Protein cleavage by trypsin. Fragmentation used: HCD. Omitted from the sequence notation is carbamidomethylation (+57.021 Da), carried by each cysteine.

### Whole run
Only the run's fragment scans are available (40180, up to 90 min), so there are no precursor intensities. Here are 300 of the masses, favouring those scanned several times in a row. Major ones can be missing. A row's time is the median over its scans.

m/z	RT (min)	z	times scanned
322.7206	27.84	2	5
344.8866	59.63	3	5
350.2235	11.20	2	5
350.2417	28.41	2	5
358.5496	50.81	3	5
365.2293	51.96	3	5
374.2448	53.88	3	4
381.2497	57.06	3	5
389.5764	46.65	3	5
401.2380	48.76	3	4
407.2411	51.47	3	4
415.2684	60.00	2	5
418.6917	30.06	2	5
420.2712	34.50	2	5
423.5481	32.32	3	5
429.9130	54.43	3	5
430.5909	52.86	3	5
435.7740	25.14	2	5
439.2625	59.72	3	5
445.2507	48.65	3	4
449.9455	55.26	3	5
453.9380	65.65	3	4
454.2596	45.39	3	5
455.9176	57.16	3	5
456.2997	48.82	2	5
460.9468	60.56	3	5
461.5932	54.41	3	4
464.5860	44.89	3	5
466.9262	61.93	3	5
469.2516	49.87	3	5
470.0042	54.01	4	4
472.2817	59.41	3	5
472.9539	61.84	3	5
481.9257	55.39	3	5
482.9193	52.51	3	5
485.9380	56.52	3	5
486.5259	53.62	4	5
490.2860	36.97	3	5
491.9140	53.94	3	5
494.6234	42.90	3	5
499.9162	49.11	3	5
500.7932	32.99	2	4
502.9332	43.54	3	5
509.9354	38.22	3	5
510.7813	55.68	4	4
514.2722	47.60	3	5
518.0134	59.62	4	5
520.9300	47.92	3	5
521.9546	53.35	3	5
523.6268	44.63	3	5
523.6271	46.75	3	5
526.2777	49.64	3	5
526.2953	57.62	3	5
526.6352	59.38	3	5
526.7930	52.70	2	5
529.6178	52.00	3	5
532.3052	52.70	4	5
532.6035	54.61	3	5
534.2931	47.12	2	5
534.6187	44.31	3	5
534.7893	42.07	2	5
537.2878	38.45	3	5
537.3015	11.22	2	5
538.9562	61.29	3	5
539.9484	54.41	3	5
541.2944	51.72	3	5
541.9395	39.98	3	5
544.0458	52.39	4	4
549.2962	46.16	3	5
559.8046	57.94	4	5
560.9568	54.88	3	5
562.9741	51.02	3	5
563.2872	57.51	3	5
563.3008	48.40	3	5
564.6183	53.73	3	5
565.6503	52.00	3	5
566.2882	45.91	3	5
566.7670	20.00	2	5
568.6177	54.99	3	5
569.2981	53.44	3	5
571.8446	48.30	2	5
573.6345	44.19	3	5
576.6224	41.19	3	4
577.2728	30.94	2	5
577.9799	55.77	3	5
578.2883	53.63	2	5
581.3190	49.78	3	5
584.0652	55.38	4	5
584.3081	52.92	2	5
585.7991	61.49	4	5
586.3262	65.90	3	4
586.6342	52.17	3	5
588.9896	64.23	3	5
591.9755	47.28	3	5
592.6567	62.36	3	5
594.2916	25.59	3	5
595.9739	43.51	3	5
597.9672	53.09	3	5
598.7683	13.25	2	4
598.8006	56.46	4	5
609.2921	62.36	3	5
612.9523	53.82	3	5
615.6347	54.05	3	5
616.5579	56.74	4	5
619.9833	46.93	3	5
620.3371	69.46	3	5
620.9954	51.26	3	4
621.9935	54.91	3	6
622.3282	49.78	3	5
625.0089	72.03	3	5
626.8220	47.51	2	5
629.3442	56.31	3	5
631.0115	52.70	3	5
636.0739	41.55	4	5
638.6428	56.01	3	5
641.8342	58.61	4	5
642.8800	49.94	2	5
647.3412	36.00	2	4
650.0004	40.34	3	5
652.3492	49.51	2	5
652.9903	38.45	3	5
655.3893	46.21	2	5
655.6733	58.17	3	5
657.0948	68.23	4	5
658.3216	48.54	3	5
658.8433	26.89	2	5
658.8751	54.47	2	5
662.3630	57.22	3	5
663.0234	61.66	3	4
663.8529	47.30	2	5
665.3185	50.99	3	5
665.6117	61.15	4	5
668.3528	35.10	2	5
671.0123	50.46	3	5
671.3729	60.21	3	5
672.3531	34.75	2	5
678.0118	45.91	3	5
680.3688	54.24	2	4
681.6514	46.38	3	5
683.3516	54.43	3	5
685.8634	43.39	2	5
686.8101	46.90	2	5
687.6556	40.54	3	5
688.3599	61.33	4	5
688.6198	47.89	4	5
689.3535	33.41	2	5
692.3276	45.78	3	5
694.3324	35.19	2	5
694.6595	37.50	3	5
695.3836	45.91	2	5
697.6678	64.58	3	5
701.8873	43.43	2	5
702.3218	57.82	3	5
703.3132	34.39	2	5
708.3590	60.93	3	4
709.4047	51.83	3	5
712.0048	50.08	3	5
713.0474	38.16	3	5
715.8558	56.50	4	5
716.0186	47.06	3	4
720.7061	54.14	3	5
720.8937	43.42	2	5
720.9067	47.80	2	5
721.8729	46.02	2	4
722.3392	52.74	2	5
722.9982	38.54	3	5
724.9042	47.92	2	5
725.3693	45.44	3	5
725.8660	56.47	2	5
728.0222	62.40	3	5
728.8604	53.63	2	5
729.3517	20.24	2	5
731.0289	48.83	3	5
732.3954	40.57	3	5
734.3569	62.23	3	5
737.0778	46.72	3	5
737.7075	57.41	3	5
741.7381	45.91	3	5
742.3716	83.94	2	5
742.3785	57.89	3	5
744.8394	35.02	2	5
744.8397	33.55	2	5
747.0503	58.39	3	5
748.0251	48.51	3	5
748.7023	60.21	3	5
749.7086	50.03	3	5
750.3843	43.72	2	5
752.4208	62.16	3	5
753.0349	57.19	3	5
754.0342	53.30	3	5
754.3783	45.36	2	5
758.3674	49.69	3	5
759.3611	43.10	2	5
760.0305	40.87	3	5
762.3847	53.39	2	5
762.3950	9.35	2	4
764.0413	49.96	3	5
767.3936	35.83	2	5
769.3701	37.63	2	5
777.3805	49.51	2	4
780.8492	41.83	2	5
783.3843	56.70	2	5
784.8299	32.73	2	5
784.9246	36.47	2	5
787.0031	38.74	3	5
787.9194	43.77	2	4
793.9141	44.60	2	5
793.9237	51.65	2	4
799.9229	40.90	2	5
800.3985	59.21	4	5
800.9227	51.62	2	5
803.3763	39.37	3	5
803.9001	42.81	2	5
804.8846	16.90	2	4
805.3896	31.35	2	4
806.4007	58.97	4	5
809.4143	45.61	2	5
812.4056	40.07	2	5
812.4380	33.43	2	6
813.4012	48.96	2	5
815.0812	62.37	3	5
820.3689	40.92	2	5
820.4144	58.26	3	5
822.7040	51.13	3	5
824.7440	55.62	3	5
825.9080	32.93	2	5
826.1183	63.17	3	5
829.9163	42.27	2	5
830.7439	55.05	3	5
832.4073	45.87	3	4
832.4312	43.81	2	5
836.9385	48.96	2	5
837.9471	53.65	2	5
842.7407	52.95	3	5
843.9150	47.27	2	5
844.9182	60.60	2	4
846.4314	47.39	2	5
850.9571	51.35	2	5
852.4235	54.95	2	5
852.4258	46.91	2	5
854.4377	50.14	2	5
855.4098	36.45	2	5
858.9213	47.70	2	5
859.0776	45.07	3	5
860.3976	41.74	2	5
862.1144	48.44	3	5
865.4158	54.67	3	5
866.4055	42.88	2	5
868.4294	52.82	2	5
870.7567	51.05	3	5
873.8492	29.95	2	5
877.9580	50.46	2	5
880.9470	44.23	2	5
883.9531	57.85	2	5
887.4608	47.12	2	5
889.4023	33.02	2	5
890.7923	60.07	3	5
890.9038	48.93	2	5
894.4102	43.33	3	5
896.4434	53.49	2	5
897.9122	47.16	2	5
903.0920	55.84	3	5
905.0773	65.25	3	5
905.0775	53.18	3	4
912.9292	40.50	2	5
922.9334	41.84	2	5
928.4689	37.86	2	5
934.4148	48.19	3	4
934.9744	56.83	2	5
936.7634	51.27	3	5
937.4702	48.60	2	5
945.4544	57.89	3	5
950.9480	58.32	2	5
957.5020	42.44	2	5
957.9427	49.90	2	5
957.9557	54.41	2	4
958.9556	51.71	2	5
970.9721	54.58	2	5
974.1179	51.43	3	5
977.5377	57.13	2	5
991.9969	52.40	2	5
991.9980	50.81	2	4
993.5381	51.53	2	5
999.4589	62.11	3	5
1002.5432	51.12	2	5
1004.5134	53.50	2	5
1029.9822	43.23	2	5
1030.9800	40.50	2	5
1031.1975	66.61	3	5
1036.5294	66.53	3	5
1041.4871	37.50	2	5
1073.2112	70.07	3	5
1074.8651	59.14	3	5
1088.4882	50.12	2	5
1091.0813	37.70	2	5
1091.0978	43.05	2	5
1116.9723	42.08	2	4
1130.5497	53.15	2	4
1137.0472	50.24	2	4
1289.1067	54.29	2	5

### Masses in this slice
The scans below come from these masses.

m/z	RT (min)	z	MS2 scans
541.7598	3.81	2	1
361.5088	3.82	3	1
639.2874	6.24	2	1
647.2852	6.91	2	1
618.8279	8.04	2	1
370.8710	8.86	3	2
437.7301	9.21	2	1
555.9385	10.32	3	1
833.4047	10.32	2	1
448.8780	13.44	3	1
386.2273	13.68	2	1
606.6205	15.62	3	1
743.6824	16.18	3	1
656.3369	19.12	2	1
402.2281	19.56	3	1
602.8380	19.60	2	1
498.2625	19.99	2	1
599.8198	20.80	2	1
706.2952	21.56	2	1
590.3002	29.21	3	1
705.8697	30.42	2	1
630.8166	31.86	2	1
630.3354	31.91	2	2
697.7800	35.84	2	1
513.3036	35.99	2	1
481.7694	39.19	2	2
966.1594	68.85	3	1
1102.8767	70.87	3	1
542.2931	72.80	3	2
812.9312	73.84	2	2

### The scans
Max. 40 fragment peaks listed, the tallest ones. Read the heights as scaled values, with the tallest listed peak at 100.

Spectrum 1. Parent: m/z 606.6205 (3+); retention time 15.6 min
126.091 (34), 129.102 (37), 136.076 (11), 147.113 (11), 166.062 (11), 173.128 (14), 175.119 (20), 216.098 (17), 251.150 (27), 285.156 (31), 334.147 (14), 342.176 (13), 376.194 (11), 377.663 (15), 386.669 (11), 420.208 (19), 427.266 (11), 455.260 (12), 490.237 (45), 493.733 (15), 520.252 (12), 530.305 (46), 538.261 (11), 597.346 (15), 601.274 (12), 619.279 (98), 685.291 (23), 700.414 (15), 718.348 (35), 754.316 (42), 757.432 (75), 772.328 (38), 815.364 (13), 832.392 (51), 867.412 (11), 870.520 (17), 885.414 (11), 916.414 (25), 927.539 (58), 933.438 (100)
Fragment matches:
- 175.119: y1
- 376.194: y3
- 490.237: y4
- 619.279: y5
- 718.348: y6
- 832.392: y7
- 933.438: y8
- 251.150: b2
- 538.261: b5
- 685.291: b6
- 772.328: b7
- 386.669: b7^2
- 885.414: b8
- 493.733: b9^2
- 601.274: y5-18
- 815.364: y7-17
- 916.414: y8-17
- 520.252: b5-18
- 334.147: b6-18^2
- 754.316: b7-18
- 377.663: b7-18^2
- 216.098: int(TN)
Ranking:
#1 IHDATM[+15.9949]SITNVENSNR (prob. 99%)

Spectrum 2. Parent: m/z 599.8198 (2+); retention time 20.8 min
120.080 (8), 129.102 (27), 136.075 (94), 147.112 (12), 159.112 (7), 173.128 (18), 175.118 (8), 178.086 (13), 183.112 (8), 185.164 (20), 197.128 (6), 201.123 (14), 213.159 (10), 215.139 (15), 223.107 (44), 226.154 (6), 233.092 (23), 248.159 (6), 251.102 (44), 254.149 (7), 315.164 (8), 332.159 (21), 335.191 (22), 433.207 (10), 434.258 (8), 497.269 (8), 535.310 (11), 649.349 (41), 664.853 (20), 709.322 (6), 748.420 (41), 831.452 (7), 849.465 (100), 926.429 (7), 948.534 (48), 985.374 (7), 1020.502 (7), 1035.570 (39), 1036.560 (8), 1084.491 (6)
Fragment matches:
- 147.112: y1
- 248.159: y2
- 335.191: y3
- 434.258: y4
- 535.310: y5
- 649.349: y6
- 748.420: y7
- 849.465: y8
- 948.534: y9
- 1035.570: y10
- 251.102: b2
- 129.102: y1-18
- 831.452: y8-18
- 233.092: b2-18
- 332.159: b3-18
- 433.207: b4-18
- 223.107: a2
- 173.128: int(VT-28)
- 183.112: int(VT-18)
- 201.123: int(VT)
- 315.164: int(TVN)
- 136.075: immonium Y
Ranking:
#1 YSVTVNTVSTK (prob. 99%)

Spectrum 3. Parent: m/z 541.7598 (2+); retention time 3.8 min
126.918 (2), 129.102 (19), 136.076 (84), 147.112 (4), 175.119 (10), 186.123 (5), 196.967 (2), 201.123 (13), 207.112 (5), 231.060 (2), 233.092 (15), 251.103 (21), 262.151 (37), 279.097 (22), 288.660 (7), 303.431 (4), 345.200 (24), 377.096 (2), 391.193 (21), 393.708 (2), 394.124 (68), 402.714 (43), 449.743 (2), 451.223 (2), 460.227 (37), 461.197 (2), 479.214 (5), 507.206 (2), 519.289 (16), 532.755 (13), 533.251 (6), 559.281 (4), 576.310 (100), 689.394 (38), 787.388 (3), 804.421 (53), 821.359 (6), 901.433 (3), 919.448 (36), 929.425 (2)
Fragment matches:
- 175.119: y1
- 262.151: y2
- 391.193: y3
- 519.289: y4
- 576.310: y5
- 288.660: y5^2
- 689.394: y6
- 345.200: y6^2
- 804.421: y7
- 402.714: y7^2
- 919.448: y8
- 460.227: y8^2
- 279.097: b2
- 394.124: b3
- 507.206: b4
- 821.359: b7
- 559.281: y5-17
- 787.388: y7-17
- 393.708: y7-18^2
- 901.433: y8-18
- 451.223: y8-18^2
- 251.103: a2
- 479.214: a4
- 532.755: precursor-18^2
- 533.251: precursor-17^2
- 186.123: int(GK)
- 231.060: int(DD)
- 136.076: immonium Y
Ranking:
#1 YDDLGKESR (prob. 99%)

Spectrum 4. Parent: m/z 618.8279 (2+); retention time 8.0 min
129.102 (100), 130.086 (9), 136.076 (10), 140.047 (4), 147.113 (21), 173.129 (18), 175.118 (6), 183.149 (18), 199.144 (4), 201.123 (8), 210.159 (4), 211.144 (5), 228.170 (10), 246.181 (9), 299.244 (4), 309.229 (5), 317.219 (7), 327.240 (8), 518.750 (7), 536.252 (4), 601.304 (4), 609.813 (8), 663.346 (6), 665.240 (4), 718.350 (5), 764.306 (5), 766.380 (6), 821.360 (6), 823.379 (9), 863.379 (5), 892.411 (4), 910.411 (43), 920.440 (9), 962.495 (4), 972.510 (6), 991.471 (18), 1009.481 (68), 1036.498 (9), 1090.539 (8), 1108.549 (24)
Fragment matches:
- 147.113: y1
- 246.181: y2
- 317.219: y3
- 663.346: y6
- 823.379: y7
- 910.411: y8
- 1009.481: y9
- 1108.549: y10
- 228.170: b2
- 327.240: b3
- 821.360: b7
- 920.440: b8
- 991.471: b9
- 1090.539: b10
- 129.102: y1-18
- 130.086: y1-17
- 210.159: b2-18
- 211.144: b2-17
- 309.229: b3-18
- 299.244: a3
- 199.144: int(VV)
Ranking:
#1 KVVSCSCVAVK (prob. 99%)

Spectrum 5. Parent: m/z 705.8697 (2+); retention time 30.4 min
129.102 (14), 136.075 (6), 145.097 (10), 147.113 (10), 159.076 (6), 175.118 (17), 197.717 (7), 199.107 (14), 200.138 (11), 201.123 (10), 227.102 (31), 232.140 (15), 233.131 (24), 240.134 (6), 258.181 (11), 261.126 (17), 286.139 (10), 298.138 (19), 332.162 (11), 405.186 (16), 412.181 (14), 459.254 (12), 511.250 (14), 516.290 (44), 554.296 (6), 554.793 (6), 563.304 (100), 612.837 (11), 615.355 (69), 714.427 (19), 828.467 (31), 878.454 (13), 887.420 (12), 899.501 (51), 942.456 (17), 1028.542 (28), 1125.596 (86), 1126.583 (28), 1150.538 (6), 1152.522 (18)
Fragment matches:
- 175.118: y1
- 232.140: y2
- 516.290: y5
- 615.355: y6
- 714.427: y7
- 828.467: y8
- 899.501: y9
- 1028.542: y10
- 1125.596: y11
- 563.304: y11^2
- 612.837: y12^2
- 286.139: b3
- 554.296: y11-18^2
- 554.793: y11-17^2
- 159.076: a2
- 199.107: int(PE-28)
- 227.102: int(PE)
- 298.138: int(PEA)
- 412.181: int(PEAN)
- 511.250: int(PEANV)
Ranking:
#1 ADVPEANVVGQVGR (prob. 99%)

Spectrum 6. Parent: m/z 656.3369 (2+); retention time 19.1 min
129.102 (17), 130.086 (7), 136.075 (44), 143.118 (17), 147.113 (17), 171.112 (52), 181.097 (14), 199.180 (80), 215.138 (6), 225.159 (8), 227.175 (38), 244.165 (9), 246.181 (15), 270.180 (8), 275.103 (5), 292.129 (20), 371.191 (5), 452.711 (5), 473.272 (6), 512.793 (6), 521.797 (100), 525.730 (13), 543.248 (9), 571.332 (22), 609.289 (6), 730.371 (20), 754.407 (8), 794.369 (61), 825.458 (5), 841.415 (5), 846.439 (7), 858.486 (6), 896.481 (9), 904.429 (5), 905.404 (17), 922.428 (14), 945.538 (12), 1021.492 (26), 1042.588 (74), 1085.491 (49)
Fragment matches:
- 147.113: y1
- 246.181: y2
- 609.289: y5
- 794.369: y7
- 922.428: y8
- 1085.491: y9
- 543.248: y9^2
- 227.175: b2
- 129.102: y1-18
- 130.086: y1-17
- 730.371: y7-64
- 905.404: y8-17
- 452.711: y8-18^2
- 1021.492: y9-64
- 199.180: a2
- 292.129: int(YQ)
- 136.075: immonium Y
Ranking:
#1 LIYQGQM[+15.9949]TDVK (prob. 99%)

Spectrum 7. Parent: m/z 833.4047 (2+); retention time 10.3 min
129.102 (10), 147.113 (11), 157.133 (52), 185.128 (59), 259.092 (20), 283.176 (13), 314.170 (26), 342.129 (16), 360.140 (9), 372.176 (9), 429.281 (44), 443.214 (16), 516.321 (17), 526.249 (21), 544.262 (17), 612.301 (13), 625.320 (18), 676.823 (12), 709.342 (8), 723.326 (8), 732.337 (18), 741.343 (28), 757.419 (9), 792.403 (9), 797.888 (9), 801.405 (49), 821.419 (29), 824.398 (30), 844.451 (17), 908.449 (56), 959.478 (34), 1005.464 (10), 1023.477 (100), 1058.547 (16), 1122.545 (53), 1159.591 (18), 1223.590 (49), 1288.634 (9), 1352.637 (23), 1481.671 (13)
Fragment matches:
- 147.113: y1
- 429.281: y4
- 821.419: y8
- 908.449: y9
- 1023.477: y10
- 1122.545: y11
- 1223.590: y12
- 612.301: y12^2
- 1352.637: y13
- 676.823: y13^2
- 1481.671: y14
- 741.343: y14^2
- 797.888: y15^2
- 185.128: b2
- 314.170: b3
- 443.214: b4
- 544.262: b5
- 129.102: y1-18
- 757.419: y8-64
- 844.451: y9-64
- 959.478: y10-64
- 1005.464: y10-18
- 1058.547: y11-64
- 1159.591: y12-64
- 1288.634: y13-64
- 709.342: y14-64^2
- 732.337: y14-18^2
- 526.249: b5-18
- 625.320: b6-18
- 157.133: a2
- 801.405: precursor-64^2
- 824.398: precursor-18^2
- 259.092: int(EE)
- 283.176: int(PGK)
- 342.129: int(EET-18)
- 360.140: int(EET)
- 372.176: int(LEE)
Ranking:
#1 ALEETVDSGTM[+15.9949]SPGKK (prob. 99%)

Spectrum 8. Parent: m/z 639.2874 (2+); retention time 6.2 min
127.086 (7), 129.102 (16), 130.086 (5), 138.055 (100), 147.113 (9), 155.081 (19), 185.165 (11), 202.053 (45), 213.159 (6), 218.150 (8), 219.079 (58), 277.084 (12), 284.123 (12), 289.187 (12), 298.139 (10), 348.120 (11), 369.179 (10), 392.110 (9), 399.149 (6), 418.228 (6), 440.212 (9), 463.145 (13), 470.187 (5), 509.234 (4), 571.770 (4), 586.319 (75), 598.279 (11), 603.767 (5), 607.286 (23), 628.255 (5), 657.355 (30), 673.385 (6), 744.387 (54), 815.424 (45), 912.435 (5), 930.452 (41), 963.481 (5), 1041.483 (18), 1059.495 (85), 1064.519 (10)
Fragment matches:
- 147.113: y1
- 218.150: y2
- 289.187: y3
- 418.228: y4
- 586.319: y6
- 657.355: y7
- 744.387: y8
- 815.424: y9
- 930.452: y10
- 1059.495: y11
- 603.767: y12^2
- 219.079: b2
- 348.120: b3
- 463.145: b4
- 129.102: y1-18
- 130.086: y1-17
- 912.435: y10-18
- 1041.483: y11-18
- 571.770: y12-64^2
- 155.081: b2-64
- 284.123: b3-64
- 399.149: b4-64
- 470.187: b5-64
- 628.255: b7-64
- 607.286: precursor-64^2
- 277.084: int(M[+15.9949]E)
- 298.139: int(PAE)
- 369.179: int(APAE)
- 392.110: int(M[+15.9949]ED)
- 440.212: int(PAEAA)
Ranking:
#1 AM[+15.9949]EDASAPAEAAK (prob. 99%)

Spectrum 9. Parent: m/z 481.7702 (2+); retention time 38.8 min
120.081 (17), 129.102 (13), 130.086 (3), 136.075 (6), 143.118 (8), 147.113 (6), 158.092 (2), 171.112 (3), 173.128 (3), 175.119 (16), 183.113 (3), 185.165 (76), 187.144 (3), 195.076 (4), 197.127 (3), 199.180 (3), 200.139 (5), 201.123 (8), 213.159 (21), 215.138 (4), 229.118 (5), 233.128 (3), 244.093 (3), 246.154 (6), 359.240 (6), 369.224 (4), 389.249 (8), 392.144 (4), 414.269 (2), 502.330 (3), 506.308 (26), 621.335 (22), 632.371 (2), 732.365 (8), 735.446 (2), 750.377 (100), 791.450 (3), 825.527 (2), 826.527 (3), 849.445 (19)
Fragment matches:
- 175.119: y1
- 246.154: y2
- 359.240: y3
- 506.308: y4
- 621.335: y5
- 750.377: y6
- 849.445: y7
- 213.159: b2
- 158.092: y1-17
- 732.365: y6-18
- 185.165: a2
- 201.123: int(VE-28)
- 229.118: int(VE)
- 392.144: int(EDF)
- 120.081: immonium F
Ranking:
#1 LVEDFLAR (prob. 99%)

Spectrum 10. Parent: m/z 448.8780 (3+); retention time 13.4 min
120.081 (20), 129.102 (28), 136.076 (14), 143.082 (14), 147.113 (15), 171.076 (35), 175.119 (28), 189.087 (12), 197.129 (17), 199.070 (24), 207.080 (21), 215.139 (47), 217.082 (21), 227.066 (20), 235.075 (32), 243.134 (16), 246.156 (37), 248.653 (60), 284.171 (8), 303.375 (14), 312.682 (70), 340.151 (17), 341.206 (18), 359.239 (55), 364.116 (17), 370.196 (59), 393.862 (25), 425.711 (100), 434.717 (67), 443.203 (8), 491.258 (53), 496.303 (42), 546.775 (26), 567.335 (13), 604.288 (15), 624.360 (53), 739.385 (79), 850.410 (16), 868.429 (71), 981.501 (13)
Fragment matches:
- 175.119: y1
- 246.156: y2
- 359.239: y3
- 496.303: y4
- 248.653: y4^2
- 567.335: y5
- 284.171: y5^2
- 624.360: y6
- 312.682: y6^2
- 739.385: y7
- 370.196: y7^2
- 868.429: y8
- 434.717: y8^2
- 981.501: y9
- 491.258: y9^2
- 235.075: b2
- 364.116: b3
- 850.410: y8-18
- 425.711: y8-18^2
- 546.775: y10-18^2
- 171.076: b2-64
- 207.080: a2
- 443.203: precursor-17^3
- 189.087: int(SE-28)
- 199.070: int(SE-18)
- 215.139: int(EI-28)
- 217.082: int(SE)
- 243.134: int(EI)
Ranking:
#1 M[+15.9949]SEIEDGAHLAR (prob. 99%)

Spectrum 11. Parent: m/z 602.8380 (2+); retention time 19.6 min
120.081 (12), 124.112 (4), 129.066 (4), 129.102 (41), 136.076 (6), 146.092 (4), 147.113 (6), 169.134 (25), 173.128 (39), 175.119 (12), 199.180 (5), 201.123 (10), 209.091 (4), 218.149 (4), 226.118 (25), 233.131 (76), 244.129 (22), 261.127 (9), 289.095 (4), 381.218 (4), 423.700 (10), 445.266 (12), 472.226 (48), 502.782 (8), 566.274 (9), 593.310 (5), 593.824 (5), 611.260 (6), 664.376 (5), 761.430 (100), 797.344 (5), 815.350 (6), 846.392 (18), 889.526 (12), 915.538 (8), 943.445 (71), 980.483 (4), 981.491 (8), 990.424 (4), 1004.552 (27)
Fragment matches:
- 175.119: y1
- 664.376: y5
- 761.430: y6
- 381.218: y6^2
- 889.526: y7
- 445.266: y7^2
- 1004.552: y8
- 502.782: y8^2
- 201.123: b2
- 173.128: a2
- 136.076: immonium Y
Ranking:
#1 SIDKPNVYIR (prob. 99%)

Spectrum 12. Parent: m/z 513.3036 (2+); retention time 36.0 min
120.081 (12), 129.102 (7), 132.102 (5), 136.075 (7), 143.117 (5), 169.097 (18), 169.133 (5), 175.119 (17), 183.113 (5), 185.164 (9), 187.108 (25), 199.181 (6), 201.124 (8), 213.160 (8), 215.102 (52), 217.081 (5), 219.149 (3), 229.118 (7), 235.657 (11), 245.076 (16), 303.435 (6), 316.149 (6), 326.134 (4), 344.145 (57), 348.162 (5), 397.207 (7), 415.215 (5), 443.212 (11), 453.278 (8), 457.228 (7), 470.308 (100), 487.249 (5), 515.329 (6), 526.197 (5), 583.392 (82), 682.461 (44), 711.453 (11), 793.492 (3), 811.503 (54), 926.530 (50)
Fragment matches:
- 175.119: y1
- 470.308: y4
- 235.657: y4^2
- 583.392: y5
- 682.461: y6
- 811.503: y7
- 926.530: y8
- 215.102: b2
- 344.145: b3
- 443.212: b4
- 453.278: y4-17
- 793.492: y7-18
- 326.134: b3-18
- 187.108: a2
- 316.149: a3
- 415.215: a4
- 185.164: int(VL-28)
- 201.124: int(EV-28)
- 213.160: int(VL)
- 217.081: int(DE-28)
- 229.118: int(EV)
- 245.076: int(DE)
- 457.228: int(DEVL)
Ranking:
#1 VDEVLPVVR (prob. 99%)

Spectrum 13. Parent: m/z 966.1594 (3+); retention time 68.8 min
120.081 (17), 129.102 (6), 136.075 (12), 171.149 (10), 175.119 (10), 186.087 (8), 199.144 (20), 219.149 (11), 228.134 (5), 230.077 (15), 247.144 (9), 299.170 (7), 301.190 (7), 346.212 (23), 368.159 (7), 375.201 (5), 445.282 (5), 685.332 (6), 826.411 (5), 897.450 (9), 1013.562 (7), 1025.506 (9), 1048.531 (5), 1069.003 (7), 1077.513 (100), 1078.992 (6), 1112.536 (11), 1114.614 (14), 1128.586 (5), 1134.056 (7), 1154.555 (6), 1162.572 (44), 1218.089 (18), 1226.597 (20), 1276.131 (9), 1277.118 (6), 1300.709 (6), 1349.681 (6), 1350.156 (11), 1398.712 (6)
Fragment matches:
- 175.119: y1
- 1398.712: y11
- 1077.513: y18^2
- 1134.056: y19^2
- 1162.572: y20^2
- 1226.597: y21^2
- 1276.131: y22^2
- 199.144: b2
- 346.212: b3
- 445.282: b4
- 1069.003: y18-17^2
- 1218.089: y21-17^2
- 171.149: a2
- 186.087: int(QG)
- 219.149: int(VF-28)
- 228.134: int(VQ)
- 247.144: int(VF)
- 299.170: int(QGL)
- 375.201: int(FVQ)
- 120.081: immonium F
- 136.075: immonium Y
Ranking:
#1 VVFVQGLPQNATEDTVLNYFENSRR (prob. 90%)

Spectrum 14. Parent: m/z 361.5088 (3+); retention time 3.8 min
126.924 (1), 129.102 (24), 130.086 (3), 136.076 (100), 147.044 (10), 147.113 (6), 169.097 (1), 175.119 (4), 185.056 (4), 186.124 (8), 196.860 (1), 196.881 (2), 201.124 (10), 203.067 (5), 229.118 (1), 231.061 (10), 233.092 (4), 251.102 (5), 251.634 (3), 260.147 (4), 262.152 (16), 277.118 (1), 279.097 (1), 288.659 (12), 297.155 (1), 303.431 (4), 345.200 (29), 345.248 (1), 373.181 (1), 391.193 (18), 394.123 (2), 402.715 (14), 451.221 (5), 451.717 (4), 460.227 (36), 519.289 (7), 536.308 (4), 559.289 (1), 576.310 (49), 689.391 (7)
The same neutral mass as scan 3, in a different charge state and at about the same time. Shared peaks include scan 3's y3, y4, y5, y5^2, y6, y6^2, y7^2 and y8^2.
Fragment matches:
- 175.119: y1
- 262.152: y2
- 391.193: y3
- 519.289: y4
- 260.147: y4^2
- 576.310: y5
- 288.659: y5^2
- 689.391: y6
- 345.200: y6^2
- 402.715: y7^2
- 460.227: y8^2
- 279.097: b2
- 394.123: b3
- 373.181: y3-18
- 251.634: y4-17^2
- 559.289: y5-17
- 451.221: y8-18^2
- 451.717: y8-17^2
- 251.102: a2
- 186.124: int(GK)
- 201.124: int(DL-28)
- 203.067: int(DD-28)
- 229.118: int(DL)
- 231.061: int(DD)
- 136.076: immonium Y
Ranking:
#1 YDDLGKESR (prob. 99%)

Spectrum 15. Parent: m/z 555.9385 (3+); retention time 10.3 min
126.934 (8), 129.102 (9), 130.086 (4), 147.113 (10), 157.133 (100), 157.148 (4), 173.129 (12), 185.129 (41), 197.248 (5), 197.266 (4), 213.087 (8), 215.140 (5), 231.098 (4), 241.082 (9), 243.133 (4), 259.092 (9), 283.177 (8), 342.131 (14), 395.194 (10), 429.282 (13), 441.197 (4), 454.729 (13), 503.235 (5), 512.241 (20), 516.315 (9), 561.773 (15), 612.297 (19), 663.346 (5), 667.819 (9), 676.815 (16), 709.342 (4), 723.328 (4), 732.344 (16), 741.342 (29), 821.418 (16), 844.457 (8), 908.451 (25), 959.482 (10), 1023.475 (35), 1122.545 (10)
Same neutral mass as scan 7, at another charge and at about the same time. Shared peaks include that scan's y4, y8, y9, y10, y11, y12^2, y13^2 and y14^2.
Fragment matches:
- 147.113: y1
- 429.282: y4
- 516.315: y5
- 663.346: y6
- 821.418: y8
- 908.451: y9
- 454.729: y9^2
- 1023.475: y10
- 512.241: y10^2
- 1122.545: y11
- 561.773: y11^2
- 612.297: y12^2
- 676.815: y13^2
- 741.342: y14^2
- 185.129: b2
- 129.102: y1-18
- 130.086: y1-17
- 844.457: y9-64
- 959.482: y10-64
- 503.235: y10-18^2
- 667.819: y13-18^2
- 709.342: y14-64^2
- 732.344: y14-18^2
- 157.133: a2
- 213.087: int(ET-18)
- 215.140: int(LE-28)
- 231.098: int(ET)
- 241.082: int(EE-18)
- 243.133: int(LE)
- 259.092: int(EE)
- 283.177: int(PGK)
Ranking:
#1 ALEETVDSGTM[+15.9949]SPGKK (prob. 99%)

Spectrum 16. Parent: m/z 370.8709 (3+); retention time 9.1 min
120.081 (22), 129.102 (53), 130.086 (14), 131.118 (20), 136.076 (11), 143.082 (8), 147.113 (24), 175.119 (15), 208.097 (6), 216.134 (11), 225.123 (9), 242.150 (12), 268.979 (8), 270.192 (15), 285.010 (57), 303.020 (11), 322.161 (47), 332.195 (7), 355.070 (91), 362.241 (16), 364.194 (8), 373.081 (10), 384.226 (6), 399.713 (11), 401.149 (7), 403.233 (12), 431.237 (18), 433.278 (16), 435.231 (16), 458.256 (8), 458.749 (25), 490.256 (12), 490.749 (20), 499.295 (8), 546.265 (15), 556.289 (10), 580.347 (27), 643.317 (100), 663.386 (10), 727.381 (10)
Fragment matches:
- 147.113: y1
- 362.241: y3
- 433.278: y4
- 580.347: y5
- 727.381: y6
- 364.194: y6^2
- 399.713: y7^2
- 435.231: y8^2
- 242.150: b2
- 384.226: b4
- 129.102: y1-18
- 130.086: y1-17
- 663.386: y6-64
- 332.195: y6-64^2
- 403.233: y8-64^2
- 490.256: y9-18^2
- 490.749: y9-17^2
- 225.123: b2-17
- 120.081: immonium F
Ranking:
#1 LQAAM[+15.9949]FASKK (prob. 99%)

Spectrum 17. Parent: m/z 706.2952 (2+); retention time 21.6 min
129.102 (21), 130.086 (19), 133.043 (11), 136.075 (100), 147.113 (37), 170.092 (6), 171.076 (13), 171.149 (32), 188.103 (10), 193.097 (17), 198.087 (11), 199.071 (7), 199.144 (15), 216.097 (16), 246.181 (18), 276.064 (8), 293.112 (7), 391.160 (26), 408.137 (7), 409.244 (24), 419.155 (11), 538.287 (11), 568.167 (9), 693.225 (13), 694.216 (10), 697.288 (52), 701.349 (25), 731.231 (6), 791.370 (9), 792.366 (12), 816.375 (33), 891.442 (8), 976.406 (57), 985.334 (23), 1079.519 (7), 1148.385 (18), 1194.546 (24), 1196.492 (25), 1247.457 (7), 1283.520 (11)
Fragment matches:
- 147.113: y1
- 246.181: y2
- 409.244: y3
- 538.287: y4
- 701.349: y5
- 816.375: y6
- 976.406: y7
- 1196.492: y9
- 1283.520: y10
- 216.097: b2
- 129.102: y1-18
- 130.086: y1-17
- 198.087: b2-18
- 199.071: b2-17
- 419.155: b4-17
- 693.225: b6-18
- 694.216: b6-17
- 985.334: b8-18
- 1247.457: b10-18
- 188.103: a2
- 697.288: precursor-18^2
- 276.064: int(CD)
- 293.112: int(YE)
- 408.137: int(DYE)
- 568.167: int(CDYE)
- 133.043: immonium C(cam)
- 136.075: immonium Y
Ranking:
#1 QSGYCDYEYVK (prob. 99%)

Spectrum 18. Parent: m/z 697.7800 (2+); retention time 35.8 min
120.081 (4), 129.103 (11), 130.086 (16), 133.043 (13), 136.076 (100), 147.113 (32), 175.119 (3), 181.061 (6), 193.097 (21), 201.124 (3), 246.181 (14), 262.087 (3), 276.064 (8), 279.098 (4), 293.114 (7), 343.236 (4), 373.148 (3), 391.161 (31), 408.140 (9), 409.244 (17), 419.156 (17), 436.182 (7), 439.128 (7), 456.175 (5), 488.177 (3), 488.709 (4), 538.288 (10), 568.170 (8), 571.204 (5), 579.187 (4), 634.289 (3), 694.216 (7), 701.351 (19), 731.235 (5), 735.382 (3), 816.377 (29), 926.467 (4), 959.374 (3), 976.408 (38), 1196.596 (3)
Against scan 17, the neutral mass is about 17.03 Da lighter. Recurring here: that scan's y1, y2, y3, y4, y5, y6 and y7.
Fragment matches:
- 147.113: y1
- 246.181: y2
- 409.244: y3
- 538.288: y4
- 701.351: y5
- 816.377: y6
- 976.408: y7
- 488.709: y7^2
- 419.156: b4
- 579.187: b5
- 694.216: b6
- 129.103: y1-18
- 130.086: y1-17
- 959.374: y7-17
- 181.061: b2-18
- 391.161: a4
- 276.064: int(CD)
- 279.098: int(DY)
- 293.114: int(YE)
- 408.140: int(DYE)
- 439.128: int(YCD)
- 456.175: int(YEY)
- 568.170: int(CDYE)
- 571.204: int(DYEY)
- 133.043: immonium C(cam)
- 136.076: immonium Y
Ranking:
#1 [-17.0265]-QSGYCDYEYVK (prob. 99%)

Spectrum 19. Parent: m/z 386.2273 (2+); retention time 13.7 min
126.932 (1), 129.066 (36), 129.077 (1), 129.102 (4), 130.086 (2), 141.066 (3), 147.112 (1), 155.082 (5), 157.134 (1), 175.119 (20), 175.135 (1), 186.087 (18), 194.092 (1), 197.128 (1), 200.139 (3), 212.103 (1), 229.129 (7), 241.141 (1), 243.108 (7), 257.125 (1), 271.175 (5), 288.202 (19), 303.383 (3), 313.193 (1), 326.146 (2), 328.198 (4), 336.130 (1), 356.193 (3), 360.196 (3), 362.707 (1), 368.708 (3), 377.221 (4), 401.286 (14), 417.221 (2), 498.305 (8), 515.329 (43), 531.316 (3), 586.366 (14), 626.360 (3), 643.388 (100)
Fragment matches:
- 175.119: y1
- 288.202: y2
- 401.286: y3
- 515.329: y4
- 586.366: y5
- 643.388: y6
- 129.066: b2
- 186.087: b3
- 257.125: b4
- 271.175: y2-17
- 498.305: y4-17
- 626.360: y6-17
- 229.129: a4
- 377.221: precursor-18^2
- 243.108: int(GAN)
- 356.193: int(GANI)
Ranking:
#1 GAGANILR (prob. 95%)

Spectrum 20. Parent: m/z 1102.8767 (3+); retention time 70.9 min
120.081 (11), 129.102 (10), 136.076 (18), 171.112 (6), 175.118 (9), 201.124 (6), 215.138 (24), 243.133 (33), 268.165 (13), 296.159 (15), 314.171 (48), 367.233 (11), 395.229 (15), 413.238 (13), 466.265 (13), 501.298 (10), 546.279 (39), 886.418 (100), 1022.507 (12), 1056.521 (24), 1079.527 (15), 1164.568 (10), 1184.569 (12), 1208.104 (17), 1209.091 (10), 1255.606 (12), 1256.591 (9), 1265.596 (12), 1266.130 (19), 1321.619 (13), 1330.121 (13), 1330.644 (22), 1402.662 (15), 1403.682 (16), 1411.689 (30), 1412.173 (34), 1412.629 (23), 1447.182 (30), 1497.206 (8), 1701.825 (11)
Fragment matches:
- 175.118: y1
- 546.279: y5
- 886.418: y9
- 1056.521: y11
- 1184.569: y12
- 1255.606: y13
- 1402.662: y14
- 1701.825: y17
- 1079.527: y21^2
- 1164.568: y23^2
- 1208.104: y24^2
- 1265.596: y25^2
- 1330.121: y26^2
- 1411.689: y27^2
- 1447.182: y28^2
- 243.133: b2
- 314.171: b3
- 413.238: b4
- 1256.591: y25-18^2
- 1321.619: y26-17^2
- 296.159: b3-18
- 395.229: b4-18
- 466.265: b5-18
- 215.138: a2
- 171.112: int(AV)
- 268.165: int(GLP)
- 120.081: immonium F
- 136.076: immonium Y
Ranking:
#1 ELAVAYEDSGIDLLDNGKFAQGLPGADGAWGR picked at isotope +1 (prob. 99%)

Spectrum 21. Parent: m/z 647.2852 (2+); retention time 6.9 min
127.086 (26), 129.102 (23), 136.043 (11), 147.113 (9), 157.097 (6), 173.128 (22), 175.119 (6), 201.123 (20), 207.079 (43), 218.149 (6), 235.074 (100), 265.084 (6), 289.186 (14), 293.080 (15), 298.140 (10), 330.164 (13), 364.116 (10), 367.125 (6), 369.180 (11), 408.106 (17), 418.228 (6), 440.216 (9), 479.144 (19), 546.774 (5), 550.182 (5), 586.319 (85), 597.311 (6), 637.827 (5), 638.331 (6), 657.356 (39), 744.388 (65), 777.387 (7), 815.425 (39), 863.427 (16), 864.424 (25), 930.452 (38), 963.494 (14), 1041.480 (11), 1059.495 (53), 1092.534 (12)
Against scan 8, this peptide measures about 16.00 Da heavier. The peaks in common include that scan's y3, y4, y6, y7, y8, y9, y10 and y11. Shifted by that mass: that scan's b2 to 235.074, b3 to 364.116, b4 to 479.144.
Fragment matches:
- 147.113: y1
- 218.149: y2
- 289.186: y3
- 418.228: y4
- 586.319: y6
- 657.356: y7
- 744.388: y8
- 815.425: y9
- 930.452: y10
- 1059.495: y11
- 235.074: b2
- 364.116: b3
- 479.144: b4
- 550.182: b5
- 129.102: y1-18
- 201.123: y2-17
- 1041.480: y11-18
- 207.079: a2
- 265.084: int(M[+31.9898]E-28)
- 293.080: int(M[+31.9898]E)
- 298.140: int(PAE)
- 408.106: int(M[+31.9898]ED)
- 440.216: int(PAEAA)
Ranking:
#1 AM[+31.9898]EDASAPAEAAK (prob. 85%)

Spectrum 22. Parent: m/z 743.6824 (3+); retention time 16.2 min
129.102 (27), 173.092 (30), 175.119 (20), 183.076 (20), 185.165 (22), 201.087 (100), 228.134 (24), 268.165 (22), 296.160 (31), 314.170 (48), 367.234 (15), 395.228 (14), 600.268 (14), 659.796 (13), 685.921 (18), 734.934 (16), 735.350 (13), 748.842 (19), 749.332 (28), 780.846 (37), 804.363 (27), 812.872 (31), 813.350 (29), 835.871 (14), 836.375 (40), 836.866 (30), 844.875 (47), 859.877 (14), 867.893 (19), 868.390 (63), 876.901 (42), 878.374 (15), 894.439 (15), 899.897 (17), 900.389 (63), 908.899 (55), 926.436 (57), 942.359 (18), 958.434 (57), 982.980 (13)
Fragment matches:
- 175.119: y1
- 942.359: y7
- 659.796: y10^2
- 780.846: y12^2
- 844.875: y13^2
- 908.899: y14^2
- 958.434: y15^2
- 201.087: b2
- 314.170: b3
- 600.268: y9-18^2
- 748.842: y12-64^2
- 812.872: y13-64^2
- 835.871: y13-18^2
- 836.375: y13-17^2
- 876.901: y14-64^2
- 899.897: y14-18^2
- 900.389: y14-17^2
- 926.436: y15-64^2
- 183.076: b2-18
- 296.160: b3-18
- 395.228: b4-18
- 894.439: b8-17
- 173.092: a2
- 228.134: int(VQ)
Ranking:
#1 EAIVQQNQTFKESM[+15.9949]EQM[+15.9949]R (prob. 90%)

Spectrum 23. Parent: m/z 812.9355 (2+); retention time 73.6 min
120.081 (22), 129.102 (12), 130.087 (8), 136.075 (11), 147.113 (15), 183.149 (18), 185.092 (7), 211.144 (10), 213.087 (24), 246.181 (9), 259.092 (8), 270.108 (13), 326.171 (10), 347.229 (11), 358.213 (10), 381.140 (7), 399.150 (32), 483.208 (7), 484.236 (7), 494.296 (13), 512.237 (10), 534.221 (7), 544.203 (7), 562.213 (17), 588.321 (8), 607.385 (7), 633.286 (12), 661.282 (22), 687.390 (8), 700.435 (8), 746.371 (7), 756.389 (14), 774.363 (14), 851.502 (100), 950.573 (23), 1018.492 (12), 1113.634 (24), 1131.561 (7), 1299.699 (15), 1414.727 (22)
Fragment matches:
- 147.113: y1
- 246.181: y2
- 347.229: y3
- 494.296: y4
- 607.385: y5
- 851.502: y7
- 950.573: y8
- 1113.634: y9
- 1299.699: y11
- 1414.727: y12
- 756.389: y13^2
- 211.144: b2
- 326.171: b3
- 512.237: b5
- 774.363: b7
- 1018.492: b9
- 1131.561: b10
- 129.102: y1-18
- 130.087: y1-17
- 183.149: a2
- 746.371: a7
- 185.092: int(PD-28)
- 213.087: int(PD)
- 270.108: int(PDG)
- 358.213: int(PFL)
- 399.150: int(PDGE)
- 562.213: int(PDGEY)
- 661.282: int(PDGEYV)
- 120.081: immonium F
- 136.075: immonium Y
Ranking:
#1 LPDGEYVPFLFTVK (prob. 99%)

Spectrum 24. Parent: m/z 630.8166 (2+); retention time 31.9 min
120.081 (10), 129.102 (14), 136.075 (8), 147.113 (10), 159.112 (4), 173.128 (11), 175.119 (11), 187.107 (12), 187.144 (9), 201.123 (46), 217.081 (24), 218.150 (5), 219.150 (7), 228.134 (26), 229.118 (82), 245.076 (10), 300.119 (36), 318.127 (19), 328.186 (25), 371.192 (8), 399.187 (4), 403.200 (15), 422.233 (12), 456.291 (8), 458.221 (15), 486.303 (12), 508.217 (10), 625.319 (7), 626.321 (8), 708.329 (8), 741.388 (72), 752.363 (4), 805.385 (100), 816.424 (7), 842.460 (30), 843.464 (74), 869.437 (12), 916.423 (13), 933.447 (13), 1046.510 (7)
Fragment matches:
- 175.119: y1
- 508.217: y4
- 708.329: y6
- 805.385: y7
- 403.200: y7^2
- 933.447: y8
- 229.118: b2
- 328.186: b3
- 741.388: y7-64
- 916.423: y8-17
- 458.221: y8-18^2
- 201.123: a2
- 228.134: int(VQ)
Ranking:
#1 DLVQPSIDM[+15.9949]AR (prob. 99%)

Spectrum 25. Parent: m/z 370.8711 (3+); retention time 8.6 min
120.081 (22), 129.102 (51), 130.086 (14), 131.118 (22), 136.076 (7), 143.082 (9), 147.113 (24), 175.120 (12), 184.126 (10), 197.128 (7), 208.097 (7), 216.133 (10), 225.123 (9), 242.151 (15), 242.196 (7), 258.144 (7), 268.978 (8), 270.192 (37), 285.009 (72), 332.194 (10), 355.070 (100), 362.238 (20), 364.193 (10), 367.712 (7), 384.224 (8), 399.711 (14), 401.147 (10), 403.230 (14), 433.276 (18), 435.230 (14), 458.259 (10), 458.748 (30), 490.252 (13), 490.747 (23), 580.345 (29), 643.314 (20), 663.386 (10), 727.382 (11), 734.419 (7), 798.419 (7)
Same precursor as scan 16. The peaks in common include that scan's y1, y3, y4, y5, y6, y6^2, y7^2 and y8^2.
Fragment matches:
- 147.113: y1
- 362.238: y3
- 433.276: y4
- 580.345: y5
- 727.382: y6
- 364.193: y6^2
- 798.419: y7
- 399.711: y7^2
- 435.230: y8^2
- 242.151: b2
- 384.224: b4
- 129.102: y1-18
- 130.086: y1-17
- 663.386: y6-64
- 332.194: y6-64^2
- 734.419: y7-64
- 367.712: y7-64^2
- 403.230: y8-64^2
- 490.252: y9-18^2
- 490.747: y9-17^2
- 225.123: b2-17
- 120.081: immonium F
Ranking:
#1 LQAAM[+15.9949]FASKK (prob. 99%)

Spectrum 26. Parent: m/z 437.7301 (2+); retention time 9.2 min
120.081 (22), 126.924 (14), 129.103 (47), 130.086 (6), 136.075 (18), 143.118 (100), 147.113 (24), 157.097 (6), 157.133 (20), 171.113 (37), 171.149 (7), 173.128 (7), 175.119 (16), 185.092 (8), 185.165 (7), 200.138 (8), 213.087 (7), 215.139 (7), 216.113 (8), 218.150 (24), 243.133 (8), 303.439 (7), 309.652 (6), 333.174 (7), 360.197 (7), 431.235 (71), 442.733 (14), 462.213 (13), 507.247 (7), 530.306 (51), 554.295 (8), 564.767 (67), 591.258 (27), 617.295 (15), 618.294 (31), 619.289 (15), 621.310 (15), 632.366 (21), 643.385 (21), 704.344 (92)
Fragment matches:
- 147.113: y1
- 218.150: y2
- 333.174: y3
- 462.213: y4
- 591.258: y5
- 704.344: y6
- 171.113: b2
- 129.103: y1-18
- 130.086: y1-17
- 200.138: y2-18
- 143.118: a2
Ranking:
#1 AVLEEDAK (prob. 98%)

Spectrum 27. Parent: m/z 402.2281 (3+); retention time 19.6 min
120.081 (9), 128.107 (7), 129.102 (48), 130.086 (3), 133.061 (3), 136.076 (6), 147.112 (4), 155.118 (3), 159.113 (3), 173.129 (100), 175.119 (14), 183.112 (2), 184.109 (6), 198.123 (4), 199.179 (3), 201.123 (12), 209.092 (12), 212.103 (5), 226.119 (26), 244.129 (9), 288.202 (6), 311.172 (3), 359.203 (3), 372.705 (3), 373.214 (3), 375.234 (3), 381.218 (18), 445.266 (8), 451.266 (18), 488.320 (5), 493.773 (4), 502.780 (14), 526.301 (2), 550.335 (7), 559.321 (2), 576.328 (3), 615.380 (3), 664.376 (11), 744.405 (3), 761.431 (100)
Same neutral mass as scan 11, at another charge and at about the same time. The peaks in common include scan 11's b2, y1, y5, y6, y6^2, y7^2 and y8^2.
Fragment matches:
- 175.119: y1
- 288.202: y2
- 451.266: y3
- 550.335: y4
- 664.376: y5
- 761.431: y6
- 381.218: y6^2
- 445.266: y7^2
- 502.780: y8^2
- 559.321: y9^2
- 373.214: y9^3
- 201.123: b2
- 744.405: y6-17
- 372.705: y6-17^2
- 493.773: y8-18^2
- 183.112: b2-18
- 173.129: a2
- 184.109: int(PN-28)
- 212.103: int(PN)
- 244.129: int(DK)
- 311.172: int(PNV)
- 136.076: immonium Y
Ranking:
#1 SIDKPNVYIR (prob. 99%)

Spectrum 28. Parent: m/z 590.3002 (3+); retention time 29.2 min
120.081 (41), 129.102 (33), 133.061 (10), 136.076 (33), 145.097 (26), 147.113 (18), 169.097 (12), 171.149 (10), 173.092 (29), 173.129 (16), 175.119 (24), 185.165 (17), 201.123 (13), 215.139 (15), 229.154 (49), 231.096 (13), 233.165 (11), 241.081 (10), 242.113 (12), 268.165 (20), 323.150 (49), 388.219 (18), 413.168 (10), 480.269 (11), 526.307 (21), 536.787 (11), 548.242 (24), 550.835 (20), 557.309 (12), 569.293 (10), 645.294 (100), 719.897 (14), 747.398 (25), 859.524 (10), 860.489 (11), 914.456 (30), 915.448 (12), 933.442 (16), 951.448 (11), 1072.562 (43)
Fragment matches:
- 175.119: y1
- 548.242: y5
- 645.294: y6
- 323.150: y6^2
- 914.456: b9
- 242.113: int(PGS)
- 268.165: int(LPG)
Ranking:
#1 SGANIKIDDPLPGSNDR (prob. 90%)

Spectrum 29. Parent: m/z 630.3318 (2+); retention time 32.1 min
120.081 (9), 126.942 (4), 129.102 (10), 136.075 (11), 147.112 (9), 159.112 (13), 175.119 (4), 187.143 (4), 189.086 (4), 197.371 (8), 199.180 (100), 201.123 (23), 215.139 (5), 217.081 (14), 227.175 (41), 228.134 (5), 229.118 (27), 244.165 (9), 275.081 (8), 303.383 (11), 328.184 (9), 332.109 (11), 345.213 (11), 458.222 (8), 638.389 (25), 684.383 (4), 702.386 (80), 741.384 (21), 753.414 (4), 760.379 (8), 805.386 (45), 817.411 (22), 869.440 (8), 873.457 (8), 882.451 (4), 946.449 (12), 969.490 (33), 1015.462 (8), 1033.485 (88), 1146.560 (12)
Fragment matches:
- 147.112: y1
- 244.165: y2
- 345.213: y3
- 702.386: y6
- 817.411: y7
- 946.449: y8
- 1033.485: y9
- 1146.560: y10
- 227.175: b2
- 129.102: y1-18
- 328.184: y3-17
- 638.389: y6-64
- 753.414: y7-64
- 882.451: y8-64
- 969.490: y9-64
- 199.180: a2
- 189.086: int(SE-28)
- 201.123: int(LS)
- 217.081: int(SE)
- 332.109: int(SED)
Ranking:
#1 ILSEDPLM[+15.9949]TPK (prob. 99%)

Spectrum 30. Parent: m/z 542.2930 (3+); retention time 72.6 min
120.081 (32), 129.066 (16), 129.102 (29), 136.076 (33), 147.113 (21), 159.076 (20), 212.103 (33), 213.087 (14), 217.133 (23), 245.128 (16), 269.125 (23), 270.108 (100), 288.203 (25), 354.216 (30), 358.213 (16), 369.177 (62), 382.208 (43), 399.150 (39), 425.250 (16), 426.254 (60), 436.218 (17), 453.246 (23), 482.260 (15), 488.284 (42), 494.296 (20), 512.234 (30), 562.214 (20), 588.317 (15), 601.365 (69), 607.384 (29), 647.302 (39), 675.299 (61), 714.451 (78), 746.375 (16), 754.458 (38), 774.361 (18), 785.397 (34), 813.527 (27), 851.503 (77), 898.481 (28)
Same neutral mass as scan 23, in a different charge state. Recurring here: scan 23's b5, b7, y1, y4, y5 and y7.
Fragment matches:
- 147.113: y1
- 494.296: y4
- 607.384: y5
- 754.458: y6
- 851.503: y7
- 426.254: y7^2
- 512.234: b5
- 675.299: b6
- 774.361: b7
- 129.102: y1-18
- 647.302: a6
- 746.375: a7
- 270.108: int(PDG)
- 358.213: int(PFL)
- 399.150: int(PDGE)
- 562.214: int(PDGEY)
- 120.081: immonium F
- 136.076: immonium Y
Ranking:
#1 LPDGEYVPFLFTVK (prob. 99%)

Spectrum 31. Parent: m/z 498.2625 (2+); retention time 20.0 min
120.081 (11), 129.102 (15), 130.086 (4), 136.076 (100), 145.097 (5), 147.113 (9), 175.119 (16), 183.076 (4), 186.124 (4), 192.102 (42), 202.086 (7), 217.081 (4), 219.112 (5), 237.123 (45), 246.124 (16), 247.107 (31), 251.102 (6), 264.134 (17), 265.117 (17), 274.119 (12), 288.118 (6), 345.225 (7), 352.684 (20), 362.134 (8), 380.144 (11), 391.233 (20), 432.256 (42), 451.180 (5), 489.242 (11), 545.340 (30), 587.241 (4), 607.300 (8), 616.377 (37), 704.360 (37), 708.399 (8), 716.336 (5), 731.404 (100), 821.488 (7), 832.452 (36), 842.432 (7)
Fragment matches:
- 175.119: y1
- 345.225: y3
- 432.256: y4
- 545.340: y5
- 616.377: y6
- 731.404: y7
- 832.452: y8
- 265.117: b2
- 380.144: b3
- 451.180: b4
- 247.107: b2-18
- 362.134: b3-18
- 237.123: a2
- 217.081: int(TD)
- 288.118: int(TDA)
- 136.076: immonium Y
Ranking:
#1 YTDAISAVR (prob. 99%)

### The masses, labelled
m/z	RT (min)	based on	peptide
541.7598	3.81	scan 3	YDDLGKESR
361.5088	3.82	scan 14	YDDLGKESR
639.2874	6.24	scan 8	AM[+15.9949]EDASAPAEAAK
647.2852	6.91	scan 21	AM[+31.9898]EDASAPAEAAK
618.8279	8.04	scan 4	KVVSCSCVAVK
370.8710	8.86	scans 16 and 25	LQAAM[+15.9949]FASKK
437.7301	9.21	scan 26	AVLEEDAK
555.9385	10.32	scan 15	ALEETVDSGTM[+15.9949]SPGKK
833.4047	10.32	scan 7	ALEETVDSGTM[+15.9949]SPGKK
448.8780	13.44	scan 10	M[+15.9949]SEIEDGAHLAR
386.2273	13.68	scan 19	GAGANILR
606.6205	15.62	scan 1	IHDATM[+15.9949]SITNVENSNR
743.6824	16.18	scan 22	EAIVQQNQTFKESM[+15.9949]EQM[+15.9949]R
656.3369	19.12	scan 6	LIYQGQM[+15.9949]TDVK
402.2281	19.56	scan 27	SIDKPNVYIR
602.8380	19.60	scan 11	SIDKPNVYIR
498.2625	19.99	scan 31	YTDAISAVR
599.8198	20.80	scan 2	YSVTVNTVSTK
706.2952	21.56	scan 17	QSGYCDYEYVK
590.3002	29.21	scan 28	SGANIKIDDPLPGSNDR
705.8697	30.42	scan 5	ADVPEANVVGQVGR
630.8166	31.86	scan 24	DLVQPSIDM[+15.9949]AR
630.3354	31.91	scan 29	ILSEDPLM[+15.9949]TPK
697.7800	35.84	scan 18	[-17.0265]-QSGYCDYEYVK
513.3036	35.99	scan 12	VDEVLPVVR
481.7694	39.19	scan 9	LVEDFLAR
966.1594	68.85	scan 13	VVFVQGLPQNATEDTVLNYFENSRR
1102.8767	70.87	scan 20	ELAVAYEDSGIDLLDNGKFAQGLPGADGAWGR picked at isotope +1
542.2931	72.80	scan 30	LPDGEYVPFLFTVK
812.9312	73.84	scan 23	LPDGEYVPFLFTVK